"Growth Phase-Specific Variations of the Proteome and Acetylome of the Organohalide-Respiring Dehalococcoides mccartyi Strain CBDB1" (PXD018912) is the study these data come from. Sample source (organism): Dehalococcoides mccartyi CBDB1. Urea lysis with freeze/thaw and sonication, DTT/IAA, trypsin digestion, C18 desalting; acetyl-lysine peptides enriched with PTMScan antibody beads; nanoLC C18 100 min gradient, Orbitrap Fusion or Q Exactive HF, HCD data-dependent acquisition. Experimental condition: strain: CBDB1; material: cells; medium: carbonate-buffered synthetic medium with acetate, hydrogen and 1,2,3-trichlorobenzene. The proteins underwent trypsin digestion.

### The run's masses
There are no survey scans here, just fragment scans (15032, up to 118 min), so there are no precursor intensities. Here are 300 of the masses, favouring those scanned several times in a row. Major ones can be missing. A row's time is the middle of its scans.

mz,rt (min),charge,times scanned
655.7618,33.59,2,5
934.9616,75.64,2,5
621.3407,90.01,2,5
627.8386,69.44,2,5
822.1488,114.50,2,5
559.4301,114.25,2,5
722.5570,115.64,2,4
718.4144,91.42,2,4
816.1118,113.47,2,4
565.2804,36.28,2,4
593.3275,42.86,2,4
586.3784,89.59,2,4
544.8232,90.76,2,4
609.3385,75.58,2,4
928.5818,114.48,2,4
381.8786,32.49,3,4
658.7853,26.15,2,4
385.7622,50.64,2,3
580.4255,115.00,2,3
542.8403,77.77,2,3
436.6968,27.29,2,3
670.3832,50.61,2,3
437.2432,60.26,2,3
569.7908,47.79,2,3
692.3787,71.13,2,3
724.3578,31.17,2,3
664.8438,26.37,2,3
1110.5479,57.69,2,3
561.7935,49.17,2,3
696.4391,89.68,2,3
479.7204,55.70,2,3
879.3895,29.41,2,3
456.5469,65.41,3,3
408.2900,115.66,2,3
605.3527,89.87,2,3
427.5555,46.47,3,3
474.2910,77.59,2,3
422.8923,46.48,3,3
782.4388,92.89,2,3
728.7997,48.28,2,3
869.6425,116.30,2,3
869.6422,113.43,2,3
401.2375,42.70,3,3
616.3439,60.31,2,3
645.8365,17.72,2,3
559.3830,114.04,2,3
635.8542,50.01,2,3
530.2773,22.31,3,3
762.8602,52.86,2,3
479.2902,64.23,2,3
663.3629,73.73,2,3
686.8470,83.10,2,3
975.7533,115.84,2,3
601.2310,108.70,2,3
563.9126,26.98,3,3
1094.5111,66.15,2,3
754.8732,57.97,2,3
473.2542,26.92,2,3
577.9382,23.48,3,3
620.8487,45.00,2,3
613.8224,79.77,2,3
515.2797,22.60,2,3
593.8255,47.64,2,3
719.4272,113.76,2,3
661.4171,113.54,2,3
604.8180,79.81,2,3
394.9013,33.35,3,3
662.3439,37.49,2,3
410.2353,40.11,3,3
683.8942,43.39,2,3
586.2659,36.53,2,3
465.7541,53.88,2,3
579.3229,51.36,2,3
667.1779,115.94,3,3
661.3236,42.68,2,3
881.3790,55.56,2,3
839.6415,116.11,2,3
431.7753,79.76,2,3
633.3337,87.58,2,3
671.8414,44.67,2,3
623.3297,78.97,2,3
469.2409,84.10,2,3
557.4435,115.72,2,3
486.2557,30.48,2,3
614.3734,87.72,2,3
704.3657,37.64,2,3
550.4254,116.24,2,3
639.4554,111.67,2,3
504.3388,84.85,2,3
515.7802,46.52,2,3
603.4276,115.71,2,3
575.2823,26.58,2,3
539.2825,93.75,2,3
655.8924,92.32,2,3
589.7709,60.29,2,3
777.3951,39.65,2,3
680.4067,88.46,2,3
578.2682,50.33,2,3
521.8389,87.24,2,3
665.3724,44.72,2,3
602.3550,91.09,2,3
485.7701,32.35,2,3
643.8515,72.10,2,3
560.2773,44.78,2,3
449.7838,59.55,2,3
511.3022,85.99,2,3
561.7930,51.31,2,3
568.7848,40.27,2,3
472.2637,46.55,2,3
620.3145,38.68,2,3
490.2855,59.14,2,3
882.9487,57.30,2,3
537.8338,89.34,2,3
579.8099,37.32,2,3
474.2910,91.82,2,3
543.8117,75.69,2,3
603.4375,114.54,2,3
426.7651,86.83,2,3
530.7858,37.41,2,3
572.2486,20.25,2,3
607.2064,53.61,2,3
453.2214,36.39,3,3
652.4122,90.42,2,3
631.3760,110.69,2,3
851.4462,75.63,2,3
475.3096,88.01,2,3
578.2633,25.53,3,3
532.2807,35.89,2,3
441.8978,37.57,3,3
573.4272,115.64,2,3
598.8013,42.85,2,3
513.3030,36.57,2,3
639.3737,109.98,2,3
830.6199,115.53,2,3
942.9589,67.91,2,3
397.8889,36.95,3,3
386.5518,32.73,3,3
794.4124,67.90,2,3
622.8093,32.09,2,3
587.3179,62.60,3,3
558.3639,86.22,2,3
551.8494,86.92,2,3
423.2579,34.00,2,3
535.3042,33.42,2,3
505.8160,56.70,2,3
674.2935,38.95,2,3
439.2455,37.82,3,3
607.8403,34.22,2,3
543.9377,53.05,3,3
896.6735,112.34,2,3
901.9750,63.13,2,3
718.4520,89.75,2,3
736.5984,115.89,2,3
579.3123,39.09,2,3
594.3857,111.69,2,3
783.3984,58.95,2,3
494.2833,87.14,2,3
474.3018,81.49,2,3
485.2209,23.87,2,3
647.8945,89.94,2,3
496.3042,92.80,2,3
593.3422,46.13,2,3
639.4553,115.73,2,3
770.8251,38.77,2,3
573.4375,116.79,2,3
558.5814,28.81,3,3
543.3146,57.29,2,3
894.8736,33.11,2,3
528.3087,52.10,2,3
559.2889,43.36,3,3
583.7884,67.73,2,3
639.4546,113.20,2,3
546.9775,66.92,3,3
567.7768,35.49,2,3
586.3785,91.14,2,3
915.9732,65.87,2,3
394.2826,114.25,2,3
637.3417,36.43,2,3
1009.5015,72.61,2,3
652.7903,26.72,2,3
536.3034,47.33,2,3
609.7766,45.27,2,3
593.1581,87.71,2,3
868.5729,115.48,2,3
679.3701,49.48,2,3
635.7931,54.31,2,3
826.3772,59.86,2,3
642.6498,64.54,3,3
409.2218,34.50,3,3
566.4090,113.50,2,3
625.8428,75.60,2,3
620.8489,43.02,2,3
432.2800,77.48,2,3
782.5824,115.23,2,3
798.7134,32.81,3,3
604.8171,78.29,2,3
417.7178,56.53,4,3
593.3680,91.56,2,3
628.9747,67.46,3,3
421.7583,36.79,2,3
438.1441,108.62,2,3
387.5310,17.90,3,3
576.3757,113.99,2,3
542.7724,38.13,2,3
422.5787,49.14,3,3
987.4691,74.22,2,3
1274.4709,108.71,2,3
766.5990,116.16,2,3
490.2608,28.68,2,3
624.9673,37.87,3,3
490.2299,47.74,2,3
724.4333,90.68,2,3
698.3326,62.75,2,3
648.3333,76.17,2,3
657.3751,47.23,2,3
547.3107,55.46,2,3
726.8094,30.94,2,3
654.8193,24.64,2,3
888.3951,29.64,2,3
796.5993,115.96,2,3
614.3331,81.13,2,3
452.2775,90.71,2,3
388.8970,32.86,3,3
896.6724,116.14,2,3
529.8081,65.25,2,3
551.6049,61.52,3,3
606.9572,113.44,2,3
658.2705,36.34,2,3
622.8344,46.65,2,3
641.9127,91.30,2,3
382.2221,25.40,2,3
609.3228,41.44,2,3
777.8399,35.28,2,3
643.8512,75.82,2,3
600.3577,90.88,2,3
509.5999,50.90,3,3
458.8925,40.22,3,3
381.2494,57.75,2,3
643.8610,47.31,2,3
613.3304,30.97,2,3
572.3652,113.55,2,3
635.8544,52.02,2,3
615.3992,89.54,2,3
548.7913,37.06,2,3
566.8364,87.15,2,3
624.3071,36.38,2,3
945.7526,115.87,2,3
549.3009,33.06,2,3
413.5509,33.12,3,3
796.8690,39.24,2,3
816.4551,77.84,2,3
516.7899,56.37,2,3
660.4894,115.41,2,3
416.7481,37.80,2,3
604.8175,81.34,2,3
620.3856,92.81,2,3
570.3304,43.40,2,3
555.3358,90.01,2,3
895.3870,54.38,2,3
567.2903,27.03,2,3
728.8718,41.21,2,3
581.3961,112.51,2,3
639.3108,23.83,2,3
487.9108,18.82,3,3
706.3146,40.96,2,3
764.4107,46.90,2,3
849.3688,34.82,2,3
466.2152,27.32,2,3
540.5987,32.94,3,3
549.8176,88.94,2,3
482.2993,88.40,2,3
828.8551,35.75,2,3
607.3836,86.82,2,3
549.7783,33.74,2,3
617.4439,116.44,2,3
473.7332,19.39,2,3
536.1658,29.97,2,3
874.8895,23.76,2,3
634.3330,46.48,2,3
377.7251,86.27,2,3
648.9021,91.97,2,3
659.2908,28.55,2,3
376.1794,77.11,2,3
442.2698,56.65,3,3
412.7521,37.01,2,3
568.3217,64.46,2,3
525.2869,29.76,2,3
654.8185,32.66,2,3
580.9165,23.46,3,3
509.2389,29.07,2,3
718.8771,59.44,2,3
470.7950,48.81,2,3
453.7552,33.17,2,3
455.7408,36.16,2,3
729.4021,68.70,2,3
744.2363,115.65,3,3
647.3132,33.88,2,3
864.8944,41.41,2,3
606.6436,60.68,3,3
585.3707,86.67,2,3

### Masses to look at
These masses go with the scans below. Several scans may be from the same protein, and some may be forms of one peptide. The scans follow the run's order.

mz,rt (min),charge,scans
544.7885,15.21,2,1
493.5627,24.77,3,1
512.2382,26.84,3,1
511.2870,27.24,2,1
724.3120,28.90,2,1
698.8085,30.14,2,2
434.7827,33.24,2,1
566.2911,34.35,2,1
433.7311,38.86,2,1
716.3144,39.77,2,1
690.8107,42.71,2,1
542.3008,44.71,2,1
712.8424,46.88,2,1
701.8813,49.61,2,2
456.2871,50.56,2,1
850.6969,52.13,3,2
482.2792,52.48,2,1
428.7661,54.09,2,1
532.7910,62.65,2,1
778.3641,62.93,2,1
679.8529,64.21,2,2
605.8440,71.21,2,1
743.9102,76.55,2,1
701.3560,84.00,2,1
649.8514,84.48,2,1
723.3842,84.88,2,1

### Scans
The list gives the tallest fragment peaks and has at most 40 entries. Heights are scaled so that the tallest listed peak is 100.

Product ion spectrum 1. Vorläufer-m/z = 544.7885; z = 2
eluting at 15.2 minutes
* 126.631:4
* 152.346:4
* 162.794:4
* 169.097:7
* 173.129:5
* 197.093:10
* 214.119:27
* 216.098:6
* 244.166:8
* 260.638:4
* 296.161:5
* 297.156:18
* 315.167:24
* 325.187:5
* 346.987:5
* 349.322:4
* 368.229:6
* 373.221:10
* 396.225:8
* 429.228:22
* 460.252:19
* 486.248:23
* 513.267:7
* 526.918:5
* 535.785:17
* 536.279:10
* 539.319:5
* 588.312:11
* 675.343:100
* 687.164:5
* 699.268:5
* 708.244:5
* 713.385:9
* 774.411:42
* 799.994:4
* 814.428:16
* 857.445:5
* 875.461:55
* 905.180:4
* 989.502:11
Ion assignments:
- b2-NH3, 197.093
- b2, 214.119
- internal NT, 216.098
- b3-H2O, 297.156
- b3, 315.167
- y3, 373.221
- b4-H2O, 396.225
- y8-H2O++, 429.228
- y4, 460.252
- y9-H2O++, 486.248
- precursor-H2O++, 535.785
- precursor-NH3++, 536.279
- y5, 588.312
- y6, 675.343
- y7, 774.411
- y8-H2O, 857.445
- y8, 875.461
- y9, 989.502
Proposed sequence: VNTVSQSPTR (confidence 0.99)
Protein: Enoyl-[acyl-carrier-protein] reductase [NADH] (fabI, A0A916NZT6)

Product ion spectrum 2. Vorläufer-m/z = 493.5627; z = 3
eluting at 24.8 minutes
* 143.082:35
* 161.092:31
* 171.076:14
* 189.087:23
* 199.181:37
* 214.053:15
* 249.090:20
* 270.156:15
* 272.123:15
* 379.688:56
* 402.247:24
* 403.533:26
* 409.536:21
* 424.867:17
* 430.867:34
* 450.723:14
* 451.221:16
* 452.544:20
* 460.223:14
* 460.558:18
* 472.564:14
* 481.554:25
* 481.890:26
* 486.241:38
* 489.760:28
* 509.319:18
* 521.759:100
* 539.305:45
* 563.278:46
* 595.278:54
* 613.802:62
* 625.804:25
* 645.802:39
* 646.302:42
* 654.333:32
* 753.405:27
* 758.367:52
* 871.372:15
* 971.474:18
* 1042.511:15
Ion assignments:
- internal AA, 143.082
- a2, 161.092
- b2-H2O, 171.076
- b2, 189.087
- internal TM(+15.99), 249.090
- y4++, 270.156
- b3-H2O, 272.123
- y3, 402.247
- y11+++, 430.867
- y7++, 450.723
- y8++, 486.241
- y9-CH4SO++, 489.760
- y9++, 521.759
- y4, 539.305
- y10-CH4SO++, 563.278
- y10++, 595.278
- y11-CH4SO++, 613.802
- y11++, 645.802
- y11++ isotope, 646.302
- y5, 654.333
- y6, 753.405
- y8, 971.474
- y9, 1042.511
Proposed sequence: STTM(+15.99)AAM(+15.99)VDHLNR (confidence 0.99)
Protein: Twitching motility protein PilT (C1G86_0810, A0A142VAH1)

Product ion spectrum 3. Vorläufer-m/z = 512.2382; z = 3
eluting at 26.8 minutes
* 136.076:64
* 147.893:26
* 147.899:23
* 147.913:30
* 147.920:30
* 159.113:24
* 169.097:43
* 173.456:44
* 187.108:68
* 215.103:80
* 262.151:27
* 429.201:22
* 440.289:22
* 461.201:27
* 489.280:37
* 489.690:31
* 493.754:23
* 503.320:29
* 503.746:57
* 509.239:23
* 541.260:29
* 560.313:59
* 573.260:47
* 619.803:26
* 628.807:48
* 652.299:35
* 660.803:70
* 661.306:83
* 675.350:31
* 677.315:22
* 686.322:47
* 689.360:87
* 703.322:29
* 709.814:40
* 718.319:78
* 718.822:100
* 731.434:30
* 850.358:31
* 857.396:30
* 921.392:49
Ion assignments:
- a2, 187.108
- b2, 215.103
- y9-CH4SO++, 429.201
- y9++, 461.201
- y5, 509.239
- y11-NH3++, 573.260
- y13-CH4SO++, 628.807
- y13-NH3++, 652.299
- y13++, 660.803
- y13++ isotope, 661.306
- y14-CH4SO++, 686.322
- y7, 703.322
- y14-NH3++, 709.814
- y14++, 718.319
- y14++ isotope, 718.822
- y8, 850.358
- y9-CH4SO, 857.396
- y9, 921.392
Proposed sequence: VDGTQLAM(+15.99)GHGM(+15.99)ASK (confidence 0.90)
Protein: Iron(II) transport protein A (feoA, A0A916KN50)

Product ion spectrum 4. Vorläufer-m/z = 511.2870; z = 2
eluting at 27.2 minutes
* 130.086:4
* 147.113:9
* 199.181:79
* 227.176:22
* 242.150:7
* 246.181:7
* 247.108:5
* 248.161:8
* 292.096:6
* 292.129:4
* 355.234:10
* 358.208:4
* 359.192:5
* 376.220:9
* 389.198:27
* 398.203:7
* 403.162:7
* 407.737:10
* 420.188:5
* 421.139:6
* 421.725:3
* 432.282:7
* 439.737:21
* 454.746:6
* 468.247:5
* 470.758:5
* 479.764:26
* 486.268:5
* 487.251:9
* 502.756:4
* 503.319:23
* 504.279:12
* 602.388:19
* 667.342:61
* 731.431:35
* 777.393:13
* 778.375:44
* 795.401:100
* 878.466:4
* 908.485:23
Ion assignments:
- y1-NH3, 130.086
- y1, 147.113
- a2, 199.181
- b2, 227.176
- internal LQ, 242.150
- y2, 248.161
- internal QY, 292.129
- b3, 355.234
- y3-H2O, 358.208
- y3-NH3, 359.192
- y3, 376.220
- y6-H2O++, 389.198
- y6++, 398.203
- internal QYQ, 420.188
- y7++, 454.746
- y4-H2O, 486.268
- y4-NH3, 487.251
- y4, 504.279
- y5, 667.342
- y6-H2O, 777.393
- y6-NH3, 778.375
- y6, 795.401
- y7, 908.485
Proposed sequence: LLQYQQTK (confidence 0.99)
Protein: Twitching motility protein PilT (C1G86_0810, A0A142VAH1)
Further peaks fit a co-eluting peptide: SGM(+15.99)EVASVVK/2 at m/z 511.76, with y2 246.181, b3 292.096, b4 421.139, y4 432.282, y5 503.319, y6 602.388, y7 731.431, y8 878.466

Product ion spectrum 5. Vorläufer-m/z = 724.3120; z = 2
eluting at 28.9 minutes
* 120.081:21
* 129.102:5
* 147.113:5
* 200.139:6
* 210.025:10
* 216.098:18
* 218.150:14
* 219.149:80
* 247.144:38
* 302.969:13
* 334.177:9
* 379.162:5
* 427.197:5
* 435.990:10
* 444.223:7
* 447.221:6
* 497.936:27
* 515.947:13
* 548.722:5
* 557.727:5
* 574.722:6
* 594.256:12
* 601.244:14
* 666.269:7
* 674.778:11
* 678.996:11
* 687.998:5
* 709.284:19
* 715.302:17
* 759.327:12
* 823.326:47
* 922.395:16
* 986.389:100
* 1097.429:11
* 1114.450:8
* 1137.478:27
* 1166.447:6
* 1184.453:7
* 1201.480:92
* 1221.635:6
Ion assignments:
- immonium F, 120.081
- y1-H2O, 129.102
- y1, 147.113
- y2-H2O, 200.139
- internal SQ, 216.098
- y2, 218.150
- a2, 219.149
- b2, 247.144
- b3, 334.177
- internal SQY, 379.162
- b4-H2O, 444.223
- y4, 447.221
- y9-H2O++, 548.722
- y9++, 557.727
- y5, 594.256
- y10++, 601.244
- y11-NH3++, 666.269
- y11++, 674.778
- y6, 709.284
- precursor-H2O++, 715.302
- y7-CH4SO, 759.327
- y7, 823.326
- y8-CH4SO, 922.395
- y8, 986.389
- b9-H2O, 1097.429
- y9, 1114.450
- y10-CH4SO, 1137.478
- y10-NH3, 1184.453
- y10, 1201.480
Proposed sequence: VFSQYNDM(+15.99)NDAK (confidence 0.99)
Protein: Enoyl-[acyl-carrier-protein] reductase [NADH] (fabI, A0A916NZT6)

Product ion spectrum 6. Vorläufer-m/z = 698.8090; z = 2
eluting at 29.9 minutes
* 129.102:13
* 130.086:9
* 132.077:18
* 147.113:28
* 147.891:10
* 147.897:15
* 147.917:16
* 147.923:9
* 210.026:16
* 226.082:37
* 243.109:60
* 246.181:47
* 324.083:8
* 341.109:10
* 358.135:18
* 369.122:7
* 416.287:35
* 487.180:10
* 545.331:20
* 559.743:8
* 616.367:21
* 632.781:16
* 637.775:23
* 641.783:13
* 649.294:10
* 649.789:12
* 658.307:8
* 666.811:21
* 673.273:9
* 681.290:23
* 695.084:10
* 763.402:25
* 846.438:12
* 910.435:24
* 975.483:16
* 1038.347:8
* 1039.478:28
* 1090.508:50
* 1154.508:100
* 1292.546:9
Ion assignments:
- y1-H2O, 129.102
- y1-NH3, 130.086
- y1, 147.113
- b2-NH3, 226.082
- b2, 243.109
- y2, 246.181
- b3-NH3, 341.109
- b3, 358.135
- y4, 416.287
- b4, 487.180
- y5, 545.331
- y6, 616.367
- y11-H2O++, 632.781
- y11++, 641.783
- precursor-CH4SO++, 666.811
- y7, 763.402
- y8-CH4SO, 846.438
- y8, 910.435
- y9-CH4SO, 975.483
- b9, 1038.347
- y9, 1039.478
- y10-CH4SO, 1090.508
- y10, 1154.508
Proposed sequence: NQDEM(+15.99)M(+15.99)AEGIVK (confidence 0.99)
Protein: Citramalate synthase (cbdbA803, A0A916KMD2)

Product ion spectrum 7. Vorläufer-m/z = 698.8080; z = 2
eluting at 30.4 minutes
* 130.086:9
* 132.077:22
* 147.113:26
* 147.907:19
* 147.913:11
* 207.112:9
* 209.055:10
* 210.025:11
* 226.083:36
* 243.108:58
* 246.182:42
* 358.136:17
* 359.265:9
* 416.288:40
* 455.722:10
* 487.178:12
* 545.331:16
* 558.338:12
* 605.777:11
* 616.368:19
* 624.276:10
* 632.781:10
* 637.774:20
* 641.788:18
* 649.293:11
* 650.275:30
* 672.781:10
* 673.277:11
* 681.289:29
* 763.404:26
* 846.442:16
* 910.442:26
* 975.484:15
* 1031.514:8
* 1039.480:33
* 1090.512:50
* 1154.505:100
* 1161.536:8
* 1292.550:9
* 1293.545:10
The same precursor as scan 6. Shared peaks include that scan's y4, y5, y6, y7, y8, y9, y10 and y11++.
Ion assignments:
- y1-NH3, 130.086
- y1, 147.113
- b2-NH3, 226.083
- b2, 243.108
- y2, 246.182
- b3, 358.136
- y3, 359.265
- y4, 416.288
- y8++, 455.722
- b4, 487.178
- y5, 545.331
- y6, 616.368
- y11-H2O++, 632.781
- y11++, 641.788
- y7, 763.404
- y8-CH4SO, 846.442
- y8, 910.442
- y9-CH4SO, 975.484
- y9, 1039.480
- y10-CH4SO, 1090.512
- y10, 1154.505
Proposed sequence: NQDEM(+15.99)M(+15.99)AEGIVK (confidence 0.99)
Protein: Citramalate synthase (cbdbA803, A0A916KMD2)

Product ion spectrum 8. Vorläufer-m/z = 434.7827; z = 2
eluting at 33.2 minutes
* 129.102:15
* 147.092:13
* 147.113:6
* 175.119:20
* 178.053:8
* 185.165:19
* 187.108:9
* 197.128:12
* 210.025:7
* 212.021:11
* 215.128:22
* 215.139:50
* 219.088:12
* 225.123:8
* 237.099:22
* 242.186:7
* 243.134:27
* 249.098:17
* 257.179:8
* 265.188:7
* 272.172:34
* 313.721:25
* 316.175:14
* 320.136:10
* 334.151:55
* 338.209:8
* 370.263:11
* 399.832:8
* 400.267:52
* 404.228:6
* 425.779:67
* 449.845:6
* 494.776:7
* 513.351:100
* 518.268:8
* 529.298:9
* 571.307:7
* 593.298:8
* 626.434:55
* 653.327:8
Ion assignments:
- y1, 175.119
- a2, 215.139
- b2-H2O, 225.123
- internal LK, 242.186
- b2, 243.134
- y4++, 257.179
- y2, 272.172
- y5++, 313.721
- b3-H2O, 338.209
- y6++, 370.263
- y3, 400.267
- precursor-H2O++, 425.779
- y4, 513.351
- y5, 626.434
Proposed sequence: ELILKPR (confidence 0.95)
Protein: Twitching motility protein PilT (C1G86_0810, A0A142VAH1)

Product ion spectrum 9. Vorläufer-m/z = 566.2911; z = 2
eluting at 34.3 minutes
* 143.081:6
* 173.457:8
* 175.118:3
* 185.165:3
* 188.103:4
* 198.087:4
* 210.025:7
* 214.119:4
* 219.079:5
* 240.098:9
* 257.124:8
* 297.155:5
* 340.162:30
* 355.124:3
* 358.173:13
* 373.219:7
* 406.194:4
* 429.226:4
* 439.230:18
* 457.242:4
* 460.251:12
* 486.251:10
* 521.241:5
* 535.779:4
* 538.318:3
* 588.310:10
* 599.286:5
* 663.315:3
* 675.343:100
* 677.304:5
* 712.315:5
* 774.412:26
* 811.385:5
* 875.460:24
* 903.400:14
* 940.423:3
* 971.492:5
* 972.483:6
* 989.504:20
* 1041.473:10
Compared with scan 1, this peptide measures about 43.01 Da heavier. Shared peaks include that scan's y3, y4, y5, y6, y7, y8 and y9. Shifted by that mass: scan 1's b2 to 257.124, b3 to 358.173.
Ion assignments:
- b1, 143.081
- y1, 175.118
- b2-NH3, 240.098
- b2, 257.124
- b3-H2O, 340.162
- b3, 358.173
- y3, 373.219
- y8-H2O++, 429.226
- b4-H2O, 439.230
- b4, 457.242
- y4, 460.251
- y9-H2O++, 486.251
- y5, 588.310
- y6, 675.343
- y7, 774.412
- y8, 875.460
- y9-H2O, 971.492
- y9-NH3, 972.483
- y9, 989.504
Proposed sequence: (+43.01)-VNTVSQSPTR (confidence 0.80)
Protein: Enoyl-[acyl-carrier-protein] reductase [NADH] (fabI, A0A916NZT6), if the peptide is right

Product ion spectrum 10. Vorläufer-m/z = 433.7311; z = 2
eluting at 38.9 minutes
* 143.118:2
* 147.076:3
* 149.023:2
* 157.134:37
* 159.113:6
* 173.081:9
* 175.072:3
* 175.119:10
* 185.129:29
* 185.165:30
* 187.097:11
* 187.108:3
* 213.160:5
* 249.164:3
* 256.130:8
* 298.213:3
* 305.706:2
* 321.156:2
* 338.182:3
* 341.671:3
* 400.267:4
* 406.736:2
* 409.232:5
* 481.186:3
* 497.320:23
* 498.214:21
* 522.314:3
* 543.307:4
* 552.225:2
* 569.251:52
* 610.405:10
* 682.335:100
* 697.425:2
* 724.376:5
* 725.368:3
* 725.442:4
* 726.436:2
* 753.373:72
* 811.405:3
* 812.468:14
Ion assignments:
- a2, 157.134
- y1, 175.119
- b2, 185.129
- b3, 298.213
- y2-NH3, 321.156
- y2, 338.182
- y5++, 341.671
- y3-NH3, 481.186
- y3, 498.214
- y4-NH3, 552.225
- y4, 569.251
- y5, 682.335
- y6, 753.373
Proposed sequence: IALAC(+57.02)YR (confidence 0.99)
Protein: Enoyl-[acyl-carrier-protein] reductase [NADH] (fabI, A0A916NZT6)

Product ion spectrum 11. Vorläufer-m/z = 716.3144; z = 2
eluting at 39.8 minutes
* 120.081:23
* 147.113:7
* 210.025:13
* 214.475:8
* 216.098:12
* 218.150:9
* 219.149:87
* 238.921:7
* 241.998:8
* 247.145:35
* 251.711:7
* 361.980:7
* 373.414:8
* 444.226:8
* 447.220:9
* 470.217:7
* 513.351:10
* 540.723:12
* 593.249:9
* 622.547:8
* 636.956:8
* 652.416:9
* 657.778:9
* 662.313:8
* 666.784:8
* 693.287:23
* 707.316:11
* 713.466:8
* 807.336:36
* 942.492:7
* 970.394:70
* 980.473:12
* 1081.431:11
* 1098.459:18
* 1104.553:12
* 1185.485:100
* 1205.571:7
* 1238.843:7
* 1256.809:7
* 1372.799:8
Relative to scan 5, the neutral mass is about 16.00 Da lighter. The peaks in common include scan 5's b2, y1, y2 and y4. Moved by the same mass: scan 5's y6 to 693.287, y7 to 807.336, y8 to 970.394, y9 to 1098.459, y10 to 1185.485.
Ion assignments:
- immonium F, 120.081
- y1, 147.113
- internal SQ, 216.098
- y2, 218.150
- a2, 219.149
- b2, 247.145
- b4-H2O, 444.226
- y4, 447.220
- y9-H2O++, 540.723
- y10++, 593.249
- y11-H2O++, 657.778
- y11++, 666.784
- y6, 693.287
- precursor-H2O++, 707.316
- y7, 807.336
- y8, 970.394
- y9, 1098.459
- y10, 1185.485
Proposed sequence: VFSQYNDMNDAK (confidence 0.99)
Protein: Enoyl-[acyl-carrier-protein] reductase [NADH] (fabI, A0A916NZT6)

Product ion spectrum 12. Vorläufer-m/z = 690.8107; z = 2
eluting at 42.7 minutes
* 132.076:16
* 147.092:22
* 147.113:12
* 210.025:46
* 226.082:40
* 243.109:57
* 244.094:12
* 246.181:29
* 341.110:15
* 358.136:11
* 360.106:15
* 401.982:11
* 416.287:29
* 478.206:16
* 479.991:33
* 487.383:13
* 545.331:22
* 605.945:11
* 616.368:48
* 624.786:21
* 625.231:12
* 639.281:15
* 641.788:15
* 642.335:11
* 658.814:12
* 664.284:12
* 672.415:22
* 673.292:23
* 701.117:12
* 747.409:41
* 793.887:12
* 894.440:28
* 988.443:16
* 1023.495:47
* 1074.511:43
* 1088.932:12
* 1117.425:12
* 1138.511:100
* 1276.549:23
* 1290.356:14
Relative to scan 7, the neutral mass is about 15.99 Da lighter. The peaks in common include that scan's b2, b3, y1, y2, y4, y5 and y6. Shifted by that mass: that scan's y7 to 747.409, y8 to 894.440, y9 to 1023.495, y10 to 1138.511.
Ion assignments:
- y1, 147.113
- b2-NH3, 226.082
- b2, 243.109
- internal QD, 244.094
- y2, 246.181
- b3-NH3, 341.110
- b3, 358.136
- y4, 416.287
- y5, 545.331
- y6, 616.368
- y11-H2O++, 624.786
- precursor-CH4SO++, 658.814
- y7, 747.409
- y8, 894.440
- y9, 1023.495
- y10-CH4SO, 1074.511
- b10-H2O, 1117.425
- y10, 1138.511
Proposed sequence: NQDEM(+15.99)MAEGIVK (confidence 0.95)
Protein: Citramalate synthase (cbdbA803, A0A916KMD2)

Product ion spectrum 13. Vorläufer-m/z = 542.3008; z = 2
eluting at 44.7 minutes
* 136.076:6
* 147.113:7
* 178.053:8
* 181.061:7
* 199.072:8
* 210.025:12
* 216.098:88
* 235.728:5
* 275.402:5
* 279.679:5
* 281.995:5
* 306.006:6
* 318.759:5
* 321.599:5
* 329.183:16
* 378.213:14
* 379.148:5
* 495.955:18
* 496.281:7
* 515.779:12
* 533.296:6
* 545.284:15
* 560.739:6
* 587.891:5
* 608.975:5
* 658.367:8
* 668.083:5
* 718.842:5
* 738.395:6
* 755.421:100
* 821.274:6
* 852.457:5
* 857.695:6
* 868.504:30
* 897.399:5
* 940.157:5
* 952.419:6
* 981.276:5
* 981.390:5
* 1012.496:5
Ion assignments:
- y1, 147.113
- b2-NH3, 199.072
- b2, 216.098
- b3, 329.183
- y6++, 378.213
- precursor-H2O++, 533.296
- y4, 545.284
- y5, 658.367
- y6-NH3, 738.395
- y6, 755.421
- y7, 868.504
Proposed sequence: SQLPIHNFK (confidence 0.99)
Protein: Pyruvic-ferredoxin oxidoreductase, delta subunit (porD, A0A916NZ57)

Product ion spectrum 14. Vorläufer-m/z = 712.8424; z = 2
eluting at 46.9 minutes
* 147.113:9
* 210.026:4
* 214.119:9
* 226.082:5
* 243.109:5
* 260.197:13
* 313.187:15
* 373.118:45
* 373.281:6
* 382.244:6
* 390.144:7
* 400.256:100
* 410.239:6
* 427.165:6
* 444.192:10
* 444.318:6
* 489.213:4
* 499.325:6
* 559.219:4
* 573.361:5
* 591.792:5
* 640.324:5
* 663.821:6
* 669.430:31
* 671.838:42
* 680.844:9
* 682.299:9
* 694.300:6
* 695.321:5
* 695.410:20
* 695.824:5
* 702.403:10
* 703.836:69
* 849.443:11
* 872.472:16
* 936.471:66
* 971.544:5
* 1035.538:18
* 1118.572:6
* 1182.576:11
Ion assignments:
- y1, 147.113
- b2-NH3, 226.082
- b2, 243.109
- y2, 260.197
- b3-NH3, 373.118
- y3, 373.281
- b3, 390.144
- y4, 444.318
- b4, 489.213
- b5-NH3, 559.219
- y5, 573.361
- y10++, 591.792
- precursor-CH4SO++, 680.844
- y6, 702.403
- precursor-H2O++, 703.836
- y7, 849.443
- y8-CH4SO, 872.472
- y8, 936.471
- y9-CH4SO, 971.544
- y9, 1035.538
- y10-CH4SO, 1118.572
- y10, 1182.576
Proposed sequence: QNM(+15.99)VSM(+15.99)EEALLK (confidence 0.99)
Protein: Twitching motility protein PilT (C1G86_0810, A0A142VAH1)

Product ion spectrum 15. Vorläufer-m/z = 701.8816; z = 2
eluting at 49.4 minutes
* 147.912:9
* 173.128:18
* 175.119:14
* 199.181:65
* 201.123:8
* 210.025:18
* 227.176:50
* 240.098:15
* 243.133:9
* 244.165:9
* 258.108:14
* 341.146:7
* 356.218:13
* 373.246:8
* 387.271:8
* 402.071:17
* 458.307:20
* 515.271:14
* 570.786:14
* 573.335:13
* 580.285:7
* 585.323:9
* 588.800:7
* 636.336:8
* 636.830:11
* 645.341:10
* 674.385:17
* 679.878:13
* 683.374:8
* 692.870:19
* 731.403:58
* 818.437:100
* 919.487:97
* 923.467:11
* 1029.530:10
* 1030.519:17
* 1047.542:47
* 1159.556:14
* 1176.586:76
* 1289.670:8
Ion assignments:
- y1, 175.119
- a2, 199.181
- b2, 227.176
- internal EQ-H2O, 240.098
- internal LE, 243.133
- internal EQ, 258.108
- b3, 356.218
- y3, 387.271
- y4, 458.307
- y10-H2O++, 515.271
- y5, 573.335
- y11-NH3++, 580.285
- b5, 585.323
- y11++, 588.800
- y12-H2O++, 636.336
- y12-NH3++, 636.830
- y12++, 645.341
- y6, 674.385
- precursor-H2O++, 692.870
- y7, 731.403
- y8, 818.437
- y9, 919.487
- y10-H2O, 1029.530
- y10-NH3, 1030.519
- y10, 1047.542
- y11-NH3, 1159.556
- y11, 1176.586
- y12, 1289.670
Proposed sequence: ILEQTSGTDALVR (confidence 0.99)
Protein: Citramalate synthase (cbdbA803, A0A916KMD2)

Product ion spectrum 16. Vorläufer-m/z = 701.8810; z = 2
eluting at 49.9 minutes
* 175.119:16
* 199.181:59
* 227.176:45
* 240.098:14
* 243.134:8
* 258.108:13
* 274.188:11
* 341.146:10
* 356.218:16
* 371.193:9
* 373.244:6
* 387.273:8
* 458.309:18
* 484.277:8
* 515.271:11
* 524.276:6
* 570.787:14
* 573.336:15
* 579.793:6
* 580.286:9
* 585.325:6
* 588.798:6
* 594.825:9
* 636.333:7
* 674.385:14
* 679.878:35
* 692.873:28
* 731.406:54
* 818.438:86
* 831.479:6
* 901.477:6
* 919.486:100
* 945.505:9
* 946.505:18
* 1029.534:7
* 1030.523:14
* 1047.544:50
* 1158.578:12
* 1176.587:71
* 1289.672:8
Same precursor as scan 15. Shared peaks include scan 15's y6, y7, y8, y9, y10, y11, y11++ and y12.
Ion assignments:
- y1, 175.119
- a2, 199.181
- b2, 227.176
- internal EQ-H2O, 240.098
- internal LE, 243.134
- internal EQ, 258.108
- y2, 274.188
- b3, 356.218
- internal LEQ, 371.193
- y3, 387.273
- y4, 458.309
- b4, 484.277
- y10-H2O++, 515.271
- y10++, 524.276
- y5, 573.336
- y11-H2O++, 579.793
- y11-NH3++, 580.286
- b5, 585.325
- y11++, 588.798
- y12-H2O++, 636.333
- y6, 674.385
- precursor-H2O++, 692.873
- y7, 731.406
- y8, 818.438
- y9-H2O, 901.477
- y9, 919.486
- y10-H2O, 1029.534
- y10-NH3, 1030.523
- y10, 1047.544
- y11-H2O, 1158.578
- y11, 1176.587
- y12, 1289.672
Proposed sequence: ILEQTSGTDALVR (confidence 0.99)
Protein: Citramalate synthase (cbdbA803, A0A916KMD2)

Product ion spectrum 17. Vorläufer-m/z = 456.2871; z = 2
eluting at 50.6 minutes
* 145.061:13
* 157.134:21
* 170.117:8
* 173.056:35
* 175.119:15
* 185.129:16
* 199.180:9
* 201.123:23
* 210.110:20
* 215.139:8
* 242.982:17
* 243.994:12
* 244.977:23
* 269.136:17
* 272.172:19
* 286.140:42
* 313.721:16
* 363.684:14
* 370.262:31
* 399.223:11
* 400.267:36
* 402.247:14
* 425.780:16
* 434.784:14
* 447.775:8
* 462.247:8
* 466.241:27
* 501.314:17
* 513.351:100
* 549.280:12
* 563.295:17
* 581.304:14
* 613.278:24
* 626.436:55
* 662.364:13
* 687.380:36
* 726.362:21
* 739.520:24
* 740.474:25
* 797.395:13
Compared with scan 8, the neutral mass is about 43.01 Da heavier. Recurring here: scan 8's y1, y2, y3, y4, y5, y5++ and y6++. Moved by the same mass: that scan's b2 to 286.140.
Ion assignments:
- a1, 145.061
- b1, 173.056
- y1, 175.119
- y2, 272.172
- b2, 286.140
- y5++, 313.721
- y6++, 370.262
- b3, 399.223
- y3, 400.267
- precursor-NH3++, 447.775
- y4, 513.351
- y5, 626.436
- y6, 739.520
Proposed sequence: (+43.01)-ELILKPR (confidence 0.90)
Protein: Twitching motility protein PilT (C1G86_0810, A0A142VAH1)

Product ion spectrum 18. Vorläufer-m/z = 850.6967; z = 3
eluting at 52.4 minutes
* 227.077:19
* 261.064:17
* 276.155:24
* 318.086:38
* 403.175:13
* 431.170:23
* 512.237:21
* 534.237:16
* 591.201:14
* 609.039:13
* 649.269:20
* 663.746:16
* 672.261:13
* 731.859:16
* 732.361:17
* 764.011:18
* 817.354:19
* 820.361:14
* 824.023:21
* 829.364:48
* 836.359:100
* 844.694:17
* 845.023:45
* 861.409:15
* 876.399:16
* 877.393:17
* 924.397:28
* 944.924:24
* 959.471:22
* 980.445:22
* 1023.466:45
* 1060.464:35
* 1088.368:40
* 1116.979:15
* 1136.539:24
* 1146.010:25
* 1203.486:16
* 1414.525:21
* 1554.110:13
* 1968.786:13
Ion assignments:
- b2, 261.064
- y2, 276.155
- b3, 318.086
- a4, 403.175
- b4, 431.170
- y8++, 512.237
- y4, 534.237
- b5, 591.201
- y5, 649.269
- y13++, 731.859
- y13++ isotope, 732.361
- y20+++, 764.011
- y21+++, 817.354
- precursor-CH4SO+++, 829.364
- precursor-H2O+++, 844.694
- precursor-NH3+++, 845.023
- y15++, 876.399
- y7, 924.397
- y16++, 944.924
- y8-CH4SO, 959.471
- y17++, 980.445
- y8, 1023.466
- y18++, 1060.464
- b9, 1088.368
- y9, 1136.539
- b13, 1414.525
Proposed sequence: (+43.01)-GC(+57.02)GIC(+57.02)AHEC(+57.02)PTGAIVM(+15.99)KDEEEK (confidence 0.85)
Protein: Pyruvic-ferredoxin oxidoreductase, delta subunit (porD, A0A916NZ57)

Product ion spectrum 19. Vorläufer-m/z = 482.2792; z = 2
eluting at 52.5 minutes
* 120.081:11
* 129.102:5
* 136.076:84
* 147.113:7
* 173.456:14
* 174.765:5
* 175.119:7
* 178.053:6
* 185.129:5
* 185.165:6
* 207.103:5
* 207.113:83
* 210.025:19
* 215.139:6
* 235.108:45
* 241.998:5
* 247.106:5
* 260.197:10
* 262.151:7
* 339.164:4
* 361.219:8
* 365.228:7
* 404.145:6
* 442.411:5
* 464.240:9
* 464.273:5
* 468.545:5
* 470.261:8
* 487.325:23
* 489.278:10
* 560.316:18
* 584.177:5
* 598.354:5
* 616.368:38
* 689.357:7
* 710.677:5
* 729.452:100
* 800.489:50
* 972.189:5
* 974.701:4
Ion assignments:
- y1-H2O, 129.102
- immonium Y, 136.076
- y1, 147.113
- internal AL, 185.129
- a2, 207.113
- b2, 235.108
- y2, 260.197
- y7++, 365.228
- y5, 487.325
- y6-H2O, 598.354
- y6, 616.368
- y7, 729.452
- y8, 800.489
Proposed sequence: YALEAGVLK (confidence 0.99)
Protein: Enoyl-[acyl-carrier-protein] reductase [NADH] (fabI, A0A916NZT6)

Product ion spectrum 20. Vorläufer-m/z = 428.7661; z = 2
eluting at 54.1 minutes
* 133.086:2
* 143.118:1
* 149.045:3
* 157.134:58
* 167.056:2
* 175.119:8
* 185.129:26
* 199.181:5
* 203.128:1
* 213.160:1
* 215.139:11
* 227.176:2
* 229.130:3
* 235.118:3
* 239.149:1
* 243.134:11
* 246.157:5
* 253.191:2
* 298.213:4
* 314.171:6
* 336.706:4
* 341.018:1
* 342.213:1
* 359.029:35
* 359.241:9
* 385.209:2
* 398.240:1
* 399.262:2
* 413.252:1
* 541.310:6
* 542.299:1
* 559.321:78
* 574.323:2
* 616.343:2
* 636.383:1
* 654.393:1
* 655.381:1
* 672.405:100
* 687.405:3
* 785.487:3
Ion assignments:
- a2, 157.134
- y1, 175.119
- b2, 185.129
- internal LL-CO, 199.181
- internal LE-CO, 215.139
- internal LL, 227.176
- y2-NH3, 229.130
- internal LE, 243.134
- y2, 246.157
- b3, 298.213
- internal LEA, 314.171
- y6++, 336.706
- y3-NH3, 342.213
- y3, 359.241
- internal EAIA, 385.209
- y4-NH3, 413.252
- y5-H2O, 541.310
- y5-NH3, 542.299
- y5, 559.321
- y6-H2O, 654.393
- y6-NH3, 655.381
- y6, 672.405
- y7, 785.487
Proposed sequence: ALLEAIAR (confidence 0.95)
Protein: Enoyl-[acyl-carrier-protein] reductase [NADH] (fabI, A0A916NZT6)

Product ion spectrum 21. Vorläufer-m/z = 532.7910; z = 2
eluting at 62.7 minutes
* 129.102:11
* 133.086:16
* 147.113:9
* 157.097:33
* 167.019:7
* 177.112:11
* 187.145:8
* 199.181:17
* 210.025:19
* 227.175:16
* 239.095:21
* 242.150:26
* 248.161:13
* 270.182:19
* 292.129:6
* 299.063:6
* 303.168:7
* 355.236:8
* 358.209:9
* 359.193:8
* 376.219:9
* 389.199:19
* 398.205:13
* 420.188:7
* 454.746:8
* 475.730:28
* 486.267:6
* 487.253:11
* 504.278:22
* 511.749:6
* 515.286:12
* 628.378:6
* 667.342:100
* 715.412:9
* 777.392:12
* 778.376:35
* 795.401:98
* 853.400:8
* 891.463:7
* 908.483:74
Relative to scan 4, the neutral mass is about 43.01 Da heavier. The peaks in common include scan 4's y2, y3, y4, y5, y6, y6++, y7 and y7++. Moved by the same mass: that scan's b2 to 270.182.
Ion assignments:
- a1, 129.102
- y1, 147.113
- b1, 157.097
- internal LQ, 242.150
- y2, 248.161
- b2, 270.182
- internal QY, 292.129
- y3-H2O, 358.209
- y3-NH3, 359.193
- y3, 376.219
- y6-H2O++, 389.199
- y6++, 398.205
- internal QYQ, 420.188
- y7++, 454.746
- y4-H2O, 486.267
- y4-NH3, 487.253
- y4, 504.278
- y5, 667.342
- y6-H2O, 777.392
- y6-NH3, 778.376
- y6, 795.401
- y7-NH3, 891.463
- y7, 908.483
Proposed sequence: (+43.01)-LLQYQQTK (confidence 0.85)
Protein: Twitching motility protein PilT (C1G86_0810, A0A142VAH1)

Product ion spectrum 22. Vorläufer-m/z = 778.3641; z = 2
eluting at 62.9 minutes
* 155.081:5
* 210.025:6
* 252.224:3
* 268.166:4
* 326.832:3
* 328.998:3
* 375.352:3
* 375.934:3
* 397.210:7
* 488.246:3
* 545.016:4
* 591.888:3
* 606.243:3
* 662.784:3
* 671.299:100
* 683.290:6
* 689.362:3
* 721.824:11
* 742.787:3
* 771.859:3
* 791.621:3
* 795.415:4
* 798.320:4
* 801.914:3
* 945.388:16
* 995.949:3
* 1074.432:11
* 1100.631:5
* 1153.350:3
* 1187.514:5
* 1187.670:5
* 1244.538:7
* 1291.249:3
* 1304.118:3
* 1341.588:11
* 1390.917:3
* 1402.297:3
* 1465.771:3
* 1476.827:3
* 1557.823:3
Ion assignments:
- internal PG, 155.081
- internal PGL, 268.166
- internal PGLE, 397.210
- y11-NH3++, 662.784
- y11++, 671.299
- y5, 683.290
- y12++, 721.824
- y6, 798.320
- y7, 945.388
- y8, 1074.432
- y9, 1187.514
- y10, 1244.538
- y11, 1341.588
Proposed sequence: ITPGLEFDC(+57.02)QGYR (confidence 0.99)
Protein: Metallo-beta-lactamase domain-containing protein (cbdbA377, A0A916P3L9)

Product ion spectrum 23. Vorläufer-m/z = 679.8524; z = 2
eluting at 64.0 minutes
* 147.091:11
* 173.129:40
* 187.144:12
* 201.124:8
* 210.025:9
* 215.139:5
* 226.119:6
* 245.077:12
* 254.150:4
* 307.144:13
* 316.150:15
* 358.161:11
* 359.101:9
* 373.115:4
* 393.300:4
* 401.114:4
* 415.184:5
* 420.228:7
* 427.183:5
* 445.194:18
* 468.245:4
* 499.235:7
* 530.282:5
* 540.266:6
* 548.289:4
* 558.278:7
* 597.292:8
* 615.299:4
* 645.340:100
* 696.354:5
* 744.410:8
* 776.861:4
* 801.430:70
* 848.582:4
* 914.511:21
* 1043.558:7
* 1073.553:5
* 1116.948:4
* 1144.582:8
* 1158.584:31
Ion assignments:
- a2, 173.129
- b2, 201.124
- internal PQ, 226.119
- internal DE, 245.077
- internal GVP, 254.150
- y2, 307.144
- b3, 316.150
- internal IDE, 358.161
- internal DELG, 415.184
- y3, 420.228
- b4-H2O, 427.183
- b4, 445.194
- internal PQIC(+57.02), 499.235
- a5, 530.282
- b5-H2O, 540.266
- y4, 548.289
- b5, 558.278
- b6-H2O, 597.292
- b6, 615.299
- y5, 645.340
- b7-H2O, 696.354
- y6, 744.410
- y7, 801.430
- y8, 914.511
- y9, 1043.558
- y10, 1158.584
Proposed sequence: SIDELGVPQIC(+57.02)K (confidence 0.99)
Protein: Twitching motility protein PilT (C1G86_0810, A0A142VAH1)

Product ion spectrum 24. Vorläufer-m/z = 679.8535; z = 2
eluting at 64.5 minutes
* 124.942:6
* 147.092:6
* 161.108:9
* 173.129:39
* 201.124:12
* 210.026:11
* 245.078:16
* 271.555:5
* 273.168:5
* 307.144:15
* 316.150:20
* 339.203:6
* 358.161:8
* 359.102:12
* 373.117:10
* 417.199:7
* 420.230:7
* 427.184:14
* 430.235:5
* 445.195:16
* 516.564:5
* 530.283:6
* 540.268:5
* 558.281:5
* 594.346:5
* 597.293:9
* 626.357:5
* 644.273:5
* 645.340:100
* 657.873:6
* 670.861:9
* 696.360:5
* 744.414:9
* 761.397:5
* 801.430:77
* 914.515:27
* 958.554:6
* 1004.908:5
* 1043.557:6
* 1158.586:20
The same precursor as scan 23. Shared peaks include scan 23's y2, y3, y5, y6, y7, y8, y9 and y10.
Ion assignments:
- a2, 173.129
- b2, 201.124
- internal DE, 245.078
- y2, 307.144
- b3, 316.150
- internal PQI, 339.203
- internal IDE, 358.161
- a4, 417.199
- y3, 420.230
- b4-H2O, 427.184
- b4, 445.195
- a5, 530.283
- b5-H2O, 540.268
- b5, 558.281
- b6-H2O, 597.293
- y5, 645.340
- b7-H2O, 696.360
- y6, 744.414
- y7, 801.430
- y8, 914.515
- y9, 1043.557
- y10, 1158.586
Proposed sequence: SIDELGVPQIC(+57.02)K (confidence 0.99)
Protein: Twitching motility protein PilT (C1G86_0810, A0A142VAH1)

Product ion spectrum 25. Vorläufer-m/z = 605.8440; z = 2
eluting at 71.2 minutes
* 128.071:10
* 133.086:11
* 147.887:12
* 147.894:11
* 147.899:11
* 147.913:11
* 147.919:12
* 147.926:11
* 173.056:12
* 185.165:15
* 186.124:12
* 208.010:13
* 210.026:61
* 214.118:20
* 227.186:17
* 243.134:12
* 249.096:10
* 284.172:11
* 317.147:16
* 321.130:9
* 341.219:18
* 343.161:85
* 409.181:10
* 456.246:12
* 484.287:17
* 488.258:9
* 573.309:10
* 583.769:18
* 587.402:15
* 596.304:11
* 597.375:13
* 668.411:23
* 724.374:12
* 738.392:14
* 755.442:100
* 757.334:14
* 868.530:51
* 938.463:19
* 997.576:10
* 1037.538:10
Ion assignments:
- a2, 186.124
- b2, 214.118
- internal LE, 243.134
- y2, 284.172
- b3, 343.161
- b4, 456.246
- y4, 484.287
- b6-H2O, 596.304
- y5, 597.375
- y6, 668.411
- y7, 755.442
- y8, 868.530
- y9, 997.576
Proposed sequence: (+43.01)-GLEISAISLHK (confidence 0.90)
Protein: Enoyl-[acyl-carrier-protein] reductase [NADH] (fabI, A0A916NZT6)

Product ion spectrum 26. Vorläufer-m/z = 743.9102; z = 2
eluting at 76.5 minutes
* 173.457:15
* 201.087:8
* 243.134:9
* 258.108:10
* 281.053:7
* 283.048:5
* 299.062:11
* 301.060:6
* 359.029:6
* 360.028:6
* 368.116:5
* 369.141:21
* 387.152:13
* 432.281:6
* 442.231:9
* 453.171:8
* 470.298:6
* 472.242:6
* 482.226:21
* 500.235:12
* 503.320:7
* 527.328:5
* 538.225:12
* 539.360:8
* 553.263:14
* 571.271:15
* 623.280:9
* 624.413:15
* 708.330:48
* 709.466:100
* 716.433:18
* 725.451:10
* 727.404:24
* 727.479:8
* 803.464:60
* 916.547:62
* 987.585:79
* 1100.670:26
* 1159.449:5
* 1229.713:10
Ion assignments:
- internal AE, 201.087
- internal EL, 243.134
- b3, 258.108
- b4-H2O, 369.141
- b4, 387.152
- y4, 432.281
- a5, 472.242
- b5-H2O, 482.226
- b5, 500.235
- y5, 503.320
- b6-H2O, 553.263
- b6, 571.271
- y7, 716.433
- y8, 803.464
- y9, 916.547
- y10, 987.585
- y11, 1100.670
- y12, 1229.713
Proposed sequence: EGAELAISNVATALK (confidence 0.99)
Protein: Enoyl-[acyl-carrier-protein] reductase [NADH] (fabI, A0A916NZT6)

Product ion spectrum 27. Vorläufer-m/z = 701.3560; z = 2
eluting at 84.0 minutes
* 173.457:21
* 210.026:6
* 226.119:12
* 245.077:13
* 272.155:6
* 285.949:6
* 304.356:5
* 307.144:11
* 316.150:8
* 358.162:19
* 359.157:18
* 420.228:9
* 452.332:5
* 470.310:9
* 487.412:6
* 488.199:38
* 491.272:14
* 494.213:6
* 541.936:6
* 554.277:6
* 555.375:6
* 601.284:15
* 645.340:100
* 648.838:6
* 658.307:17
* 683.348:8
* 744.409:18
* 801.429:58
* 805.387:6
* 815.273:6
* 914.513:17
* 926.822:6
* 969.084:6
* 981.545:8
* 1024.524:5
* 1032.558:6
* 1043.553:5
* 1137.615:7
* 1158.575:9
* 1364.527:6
Relative to scan 24, the neutral mass is about 43.00 Da heavier. Shared peaks include that scan's y2, y3, y5, y6, y7, y8, y9 and y10. Shifted by that mass: that scan's b3 to 359.157, b4 to 488.199, b5 to 601.284.
Ion assignments:
- b2-H2O, 226.119
- internal DE, 245.077
- y2, 307.144
- internal IDE, 358.162
- b3, 359.157
- y3, 420.228
- b4, 488.199
- b5, 601.284
- y5, 645.340
- b6, 658.307
- y6, 744.409
- y7, 801.429
- y8, 914.513
- y9, 1043.553
- y10, 1158.575
Proposed sequence: (+43.01)-SIDELGVPQIC(+57.02)K (confidence 0.90)
Protein: Twitching motility protein PilT (C1G86_0810, A0A142VAH1)

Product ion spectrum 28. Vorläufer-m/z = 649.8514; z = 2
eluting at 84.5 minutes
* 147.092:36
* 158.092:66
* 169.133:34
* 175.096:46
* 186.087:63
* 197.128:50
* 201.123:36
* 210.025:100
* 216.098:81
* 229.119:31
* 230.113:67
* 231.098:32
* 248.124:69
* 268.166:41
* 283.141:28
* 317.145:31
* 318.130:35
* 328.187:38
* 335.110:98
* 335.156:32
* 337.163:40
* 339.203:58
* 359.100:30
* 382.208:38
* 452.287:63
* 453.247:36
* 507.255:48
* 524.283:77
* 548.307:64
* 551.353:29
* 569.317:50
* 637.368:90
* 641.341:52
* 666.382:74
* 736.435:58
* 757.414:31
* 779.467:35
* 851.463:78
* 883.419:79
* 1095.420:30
Ion assignments:
- a2, 158.092
- internal PV-CO, 169.133
- b2, 186.087
- internal PV, 197.128
- internal LS, 201.123
- internal SQ, 216.098
- internal DL, 229.119
- y2-H2O, 230.113
- y2-NH3, 231.098
- y2, 248.124
- internal APV, 268.166
- b3, 283.141
- y3-H2O, 317.145
- y3-NH3, 318.130
- internal IVD, 328.187
- y3, 335.156
- internal APVA, 339.203
- b4, 382.208
- internal PVAAI, 452.287
- b5, 453.247
- b6-NH3, 507.255
- b6, 524.283
- internal PVAAIV, 551.353
- b7, 637.368
- precursor-NH3++, 641.341
- b8, 736.435
- y7-H2O, 757.414
- b9, 851.463
Proposed sequence: NAPVAAIVDLSQT (confidence 0.99)
Protein: DUF1508 domain-containing protein (cbdbA1247, A0A916KMX4)

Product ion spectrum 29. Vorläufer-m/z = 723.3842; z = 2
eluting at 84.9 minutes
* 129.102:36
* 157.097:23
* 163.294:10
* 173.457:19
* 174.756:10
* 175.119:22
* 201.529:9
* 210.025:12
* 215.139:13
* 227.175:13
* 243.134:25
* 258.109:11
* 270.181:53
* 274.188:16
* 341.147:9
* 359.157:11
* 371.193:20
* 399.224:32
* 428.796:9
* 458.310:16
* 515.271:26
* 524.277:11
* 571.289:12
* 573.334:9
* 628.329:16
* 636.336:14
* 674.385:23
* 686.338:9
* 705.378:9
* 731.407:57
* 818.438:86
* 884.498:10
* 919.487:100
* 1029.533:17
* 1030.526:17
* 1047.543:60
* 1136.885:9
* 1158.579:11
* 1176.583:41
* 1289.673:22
Against scan 15, this peptide measures about 43.01 Da heavier. Recurring here: scan 15's y5, y6, y7, y8, y9, y10, y11 and y12. Moved by the same mass: scan 15's b2 to 270.181, b3 to 399.224, b5 to 628.329.
Ion assignments:
- a1, 129.102
- b1, 157.097
- y1, 175.119
- internal LE-CO, 215.139
- internal LE, 243.134
- internal EQ, 258.109
- b2, 270.181
- y2, 274.188
- internal EQT-H2O, 341.147
- internal EQT, 359.157
- internal LEQ, 371.193
- b3, 399.224
- y4, 458.310
- y10-H2O++, 515.271
- y10++, 524.277
- y5, 573.334
- b5, 628.329
- y12-H2O++, 636.336
- y6, 674.385
- y7, 731.407
- y8, 818.438
- y9, 919.487
- y10-H2O, 1029.533
- y10-NH3, 1030.526
- y10, 1047.543
- y11-H2O, 1158.579
- y11, 1176.583
- y12, 1289.673
Proposed sequence: (+43.01)-ILEQTSGTDALVR (confidence 0.80)
Protein: Citramalate synthase (cbdbA803, A0A916KMD2), if the peptide is right

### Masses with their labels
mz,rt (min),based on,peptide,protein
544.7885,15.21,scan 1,VNTVSQSPTR,fabI
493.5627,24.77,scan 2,STTM(+15.99)AAM(+15.99)VDHLNR,Twitching motility protein PilT (A0A142VAH1)
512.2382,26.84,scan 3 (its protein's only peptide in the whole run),VDGTQLAM(+15.99)GHGM(+15.99)ASK,feoA (rests on one peptide)
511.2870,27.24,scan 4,LLQYQQTK,Twitching motility protein PilT (A0A142VAH1)
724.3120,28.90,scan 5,VFSQYNDM(+15.99)NDAK,fabI
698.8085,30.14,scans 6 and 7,NQDEM(+15.99)M(+15.99)AEGIVK,cbdbA803
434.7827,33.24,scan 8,ELILKPR,Twitching motility protein PilT (A0A142VAH1)
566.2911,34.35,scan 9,(+43.01)-VNTVSQSPTR (uncertain),"fabI, if the peptide is right"
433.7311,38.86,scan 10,IALAC(+57.02)YR,fabI
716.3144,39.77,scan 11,VFSQYNDMNDAK,fabI
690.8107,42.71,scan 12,NQDEM(+15.99)MAEGIVK,cbdbA803
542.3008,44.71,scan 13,SQLPIHNFK,porD
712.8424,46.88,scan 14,QNM(+15.99)VSM(+15.99)EEALLK,Twitching motility protein PilT (A0A142VAH1)
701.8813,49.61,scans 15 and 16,ILEQTSGTDALVR,cbdbA803
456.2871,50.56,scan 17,(+43.01)-ELILKPR,Twitching motility protein PilT (A0A142VAH1)
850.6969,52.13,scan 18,(+43.01)-GC(+57.02)GIC(+57.02)AHEC(+57.02)PTGAIVM(+15.99)KDEEEK,porD
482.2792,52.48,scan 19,YALEAGVLK,fabI
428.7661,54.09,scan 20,ALLEAIAR,fabI
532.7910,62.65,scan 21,(+43.01)-LLQYQQTK,Twitching motility protein PilT (A0A142VAH1)
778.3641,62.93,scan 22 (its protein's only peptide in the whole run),ITPGLEFDC(+57.02)QGYR,cbdbA377 (rests on one peptide)
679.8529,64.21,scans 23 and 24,SIDELGVPQIC(+57.02)K,Twitching motility protein PilT (A0A142VAH1)
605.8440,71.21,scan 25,(+43.01)-GLEISAISLHK,fabI
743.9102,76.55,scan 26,EGAELAISNVATALK,fabI
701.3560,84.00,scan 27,(+43.01)-SIDELGVPQIC(+57.02)K,Twitching motility protein PilT (A0A142VAH1)
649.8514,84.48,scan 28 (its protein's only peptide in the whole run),NAPVAAIVDLSQT,DUF1508 domain-containing protein (A0A916KMX4) (rests on one peptide)
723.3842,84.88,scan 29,(+43.01)-ILEQTSGTDALVR (uncertain),"cbdbA803, if the peptide is right"

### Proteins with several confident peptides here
- Scans 1, 5, 10, 11, 19, 20, 25 and 26: 7 peptides of Enoyl-[acyl-carrier-protein] reductase [NADH] (fabI, A0A916NZT6). These scans cover residues 29-50, 121-131, 135-143, 159-178 and 191-200 of its 279 residues. Scan 9 may belong here too.
- Scans 2, 4, 8, 14, 17, 21, 23, 24 and 27: 5 peptides of Twitching motility protein PilT (C1G86_0810, A0A142VAH1). These scans cover residues 106-124, 138-150, 328-339 and 349-356 of its 360 residues.
- Scans 6, 7, 12, 15 and 16: 2 peptides of Citramalate synthase (cbdbA803, A0A916KMD2). These scans cover residues 414-425 and 473-485 of its 533 residues. Scan 29 may belong here too.
- Scans 13 and 18: 2 peptides of Pyruvic-ferredoxin oxidoreductase, delta subunit (porD, A0A916NZ57). These scans cover residues 23-31 and 65-86 of its 86 residues.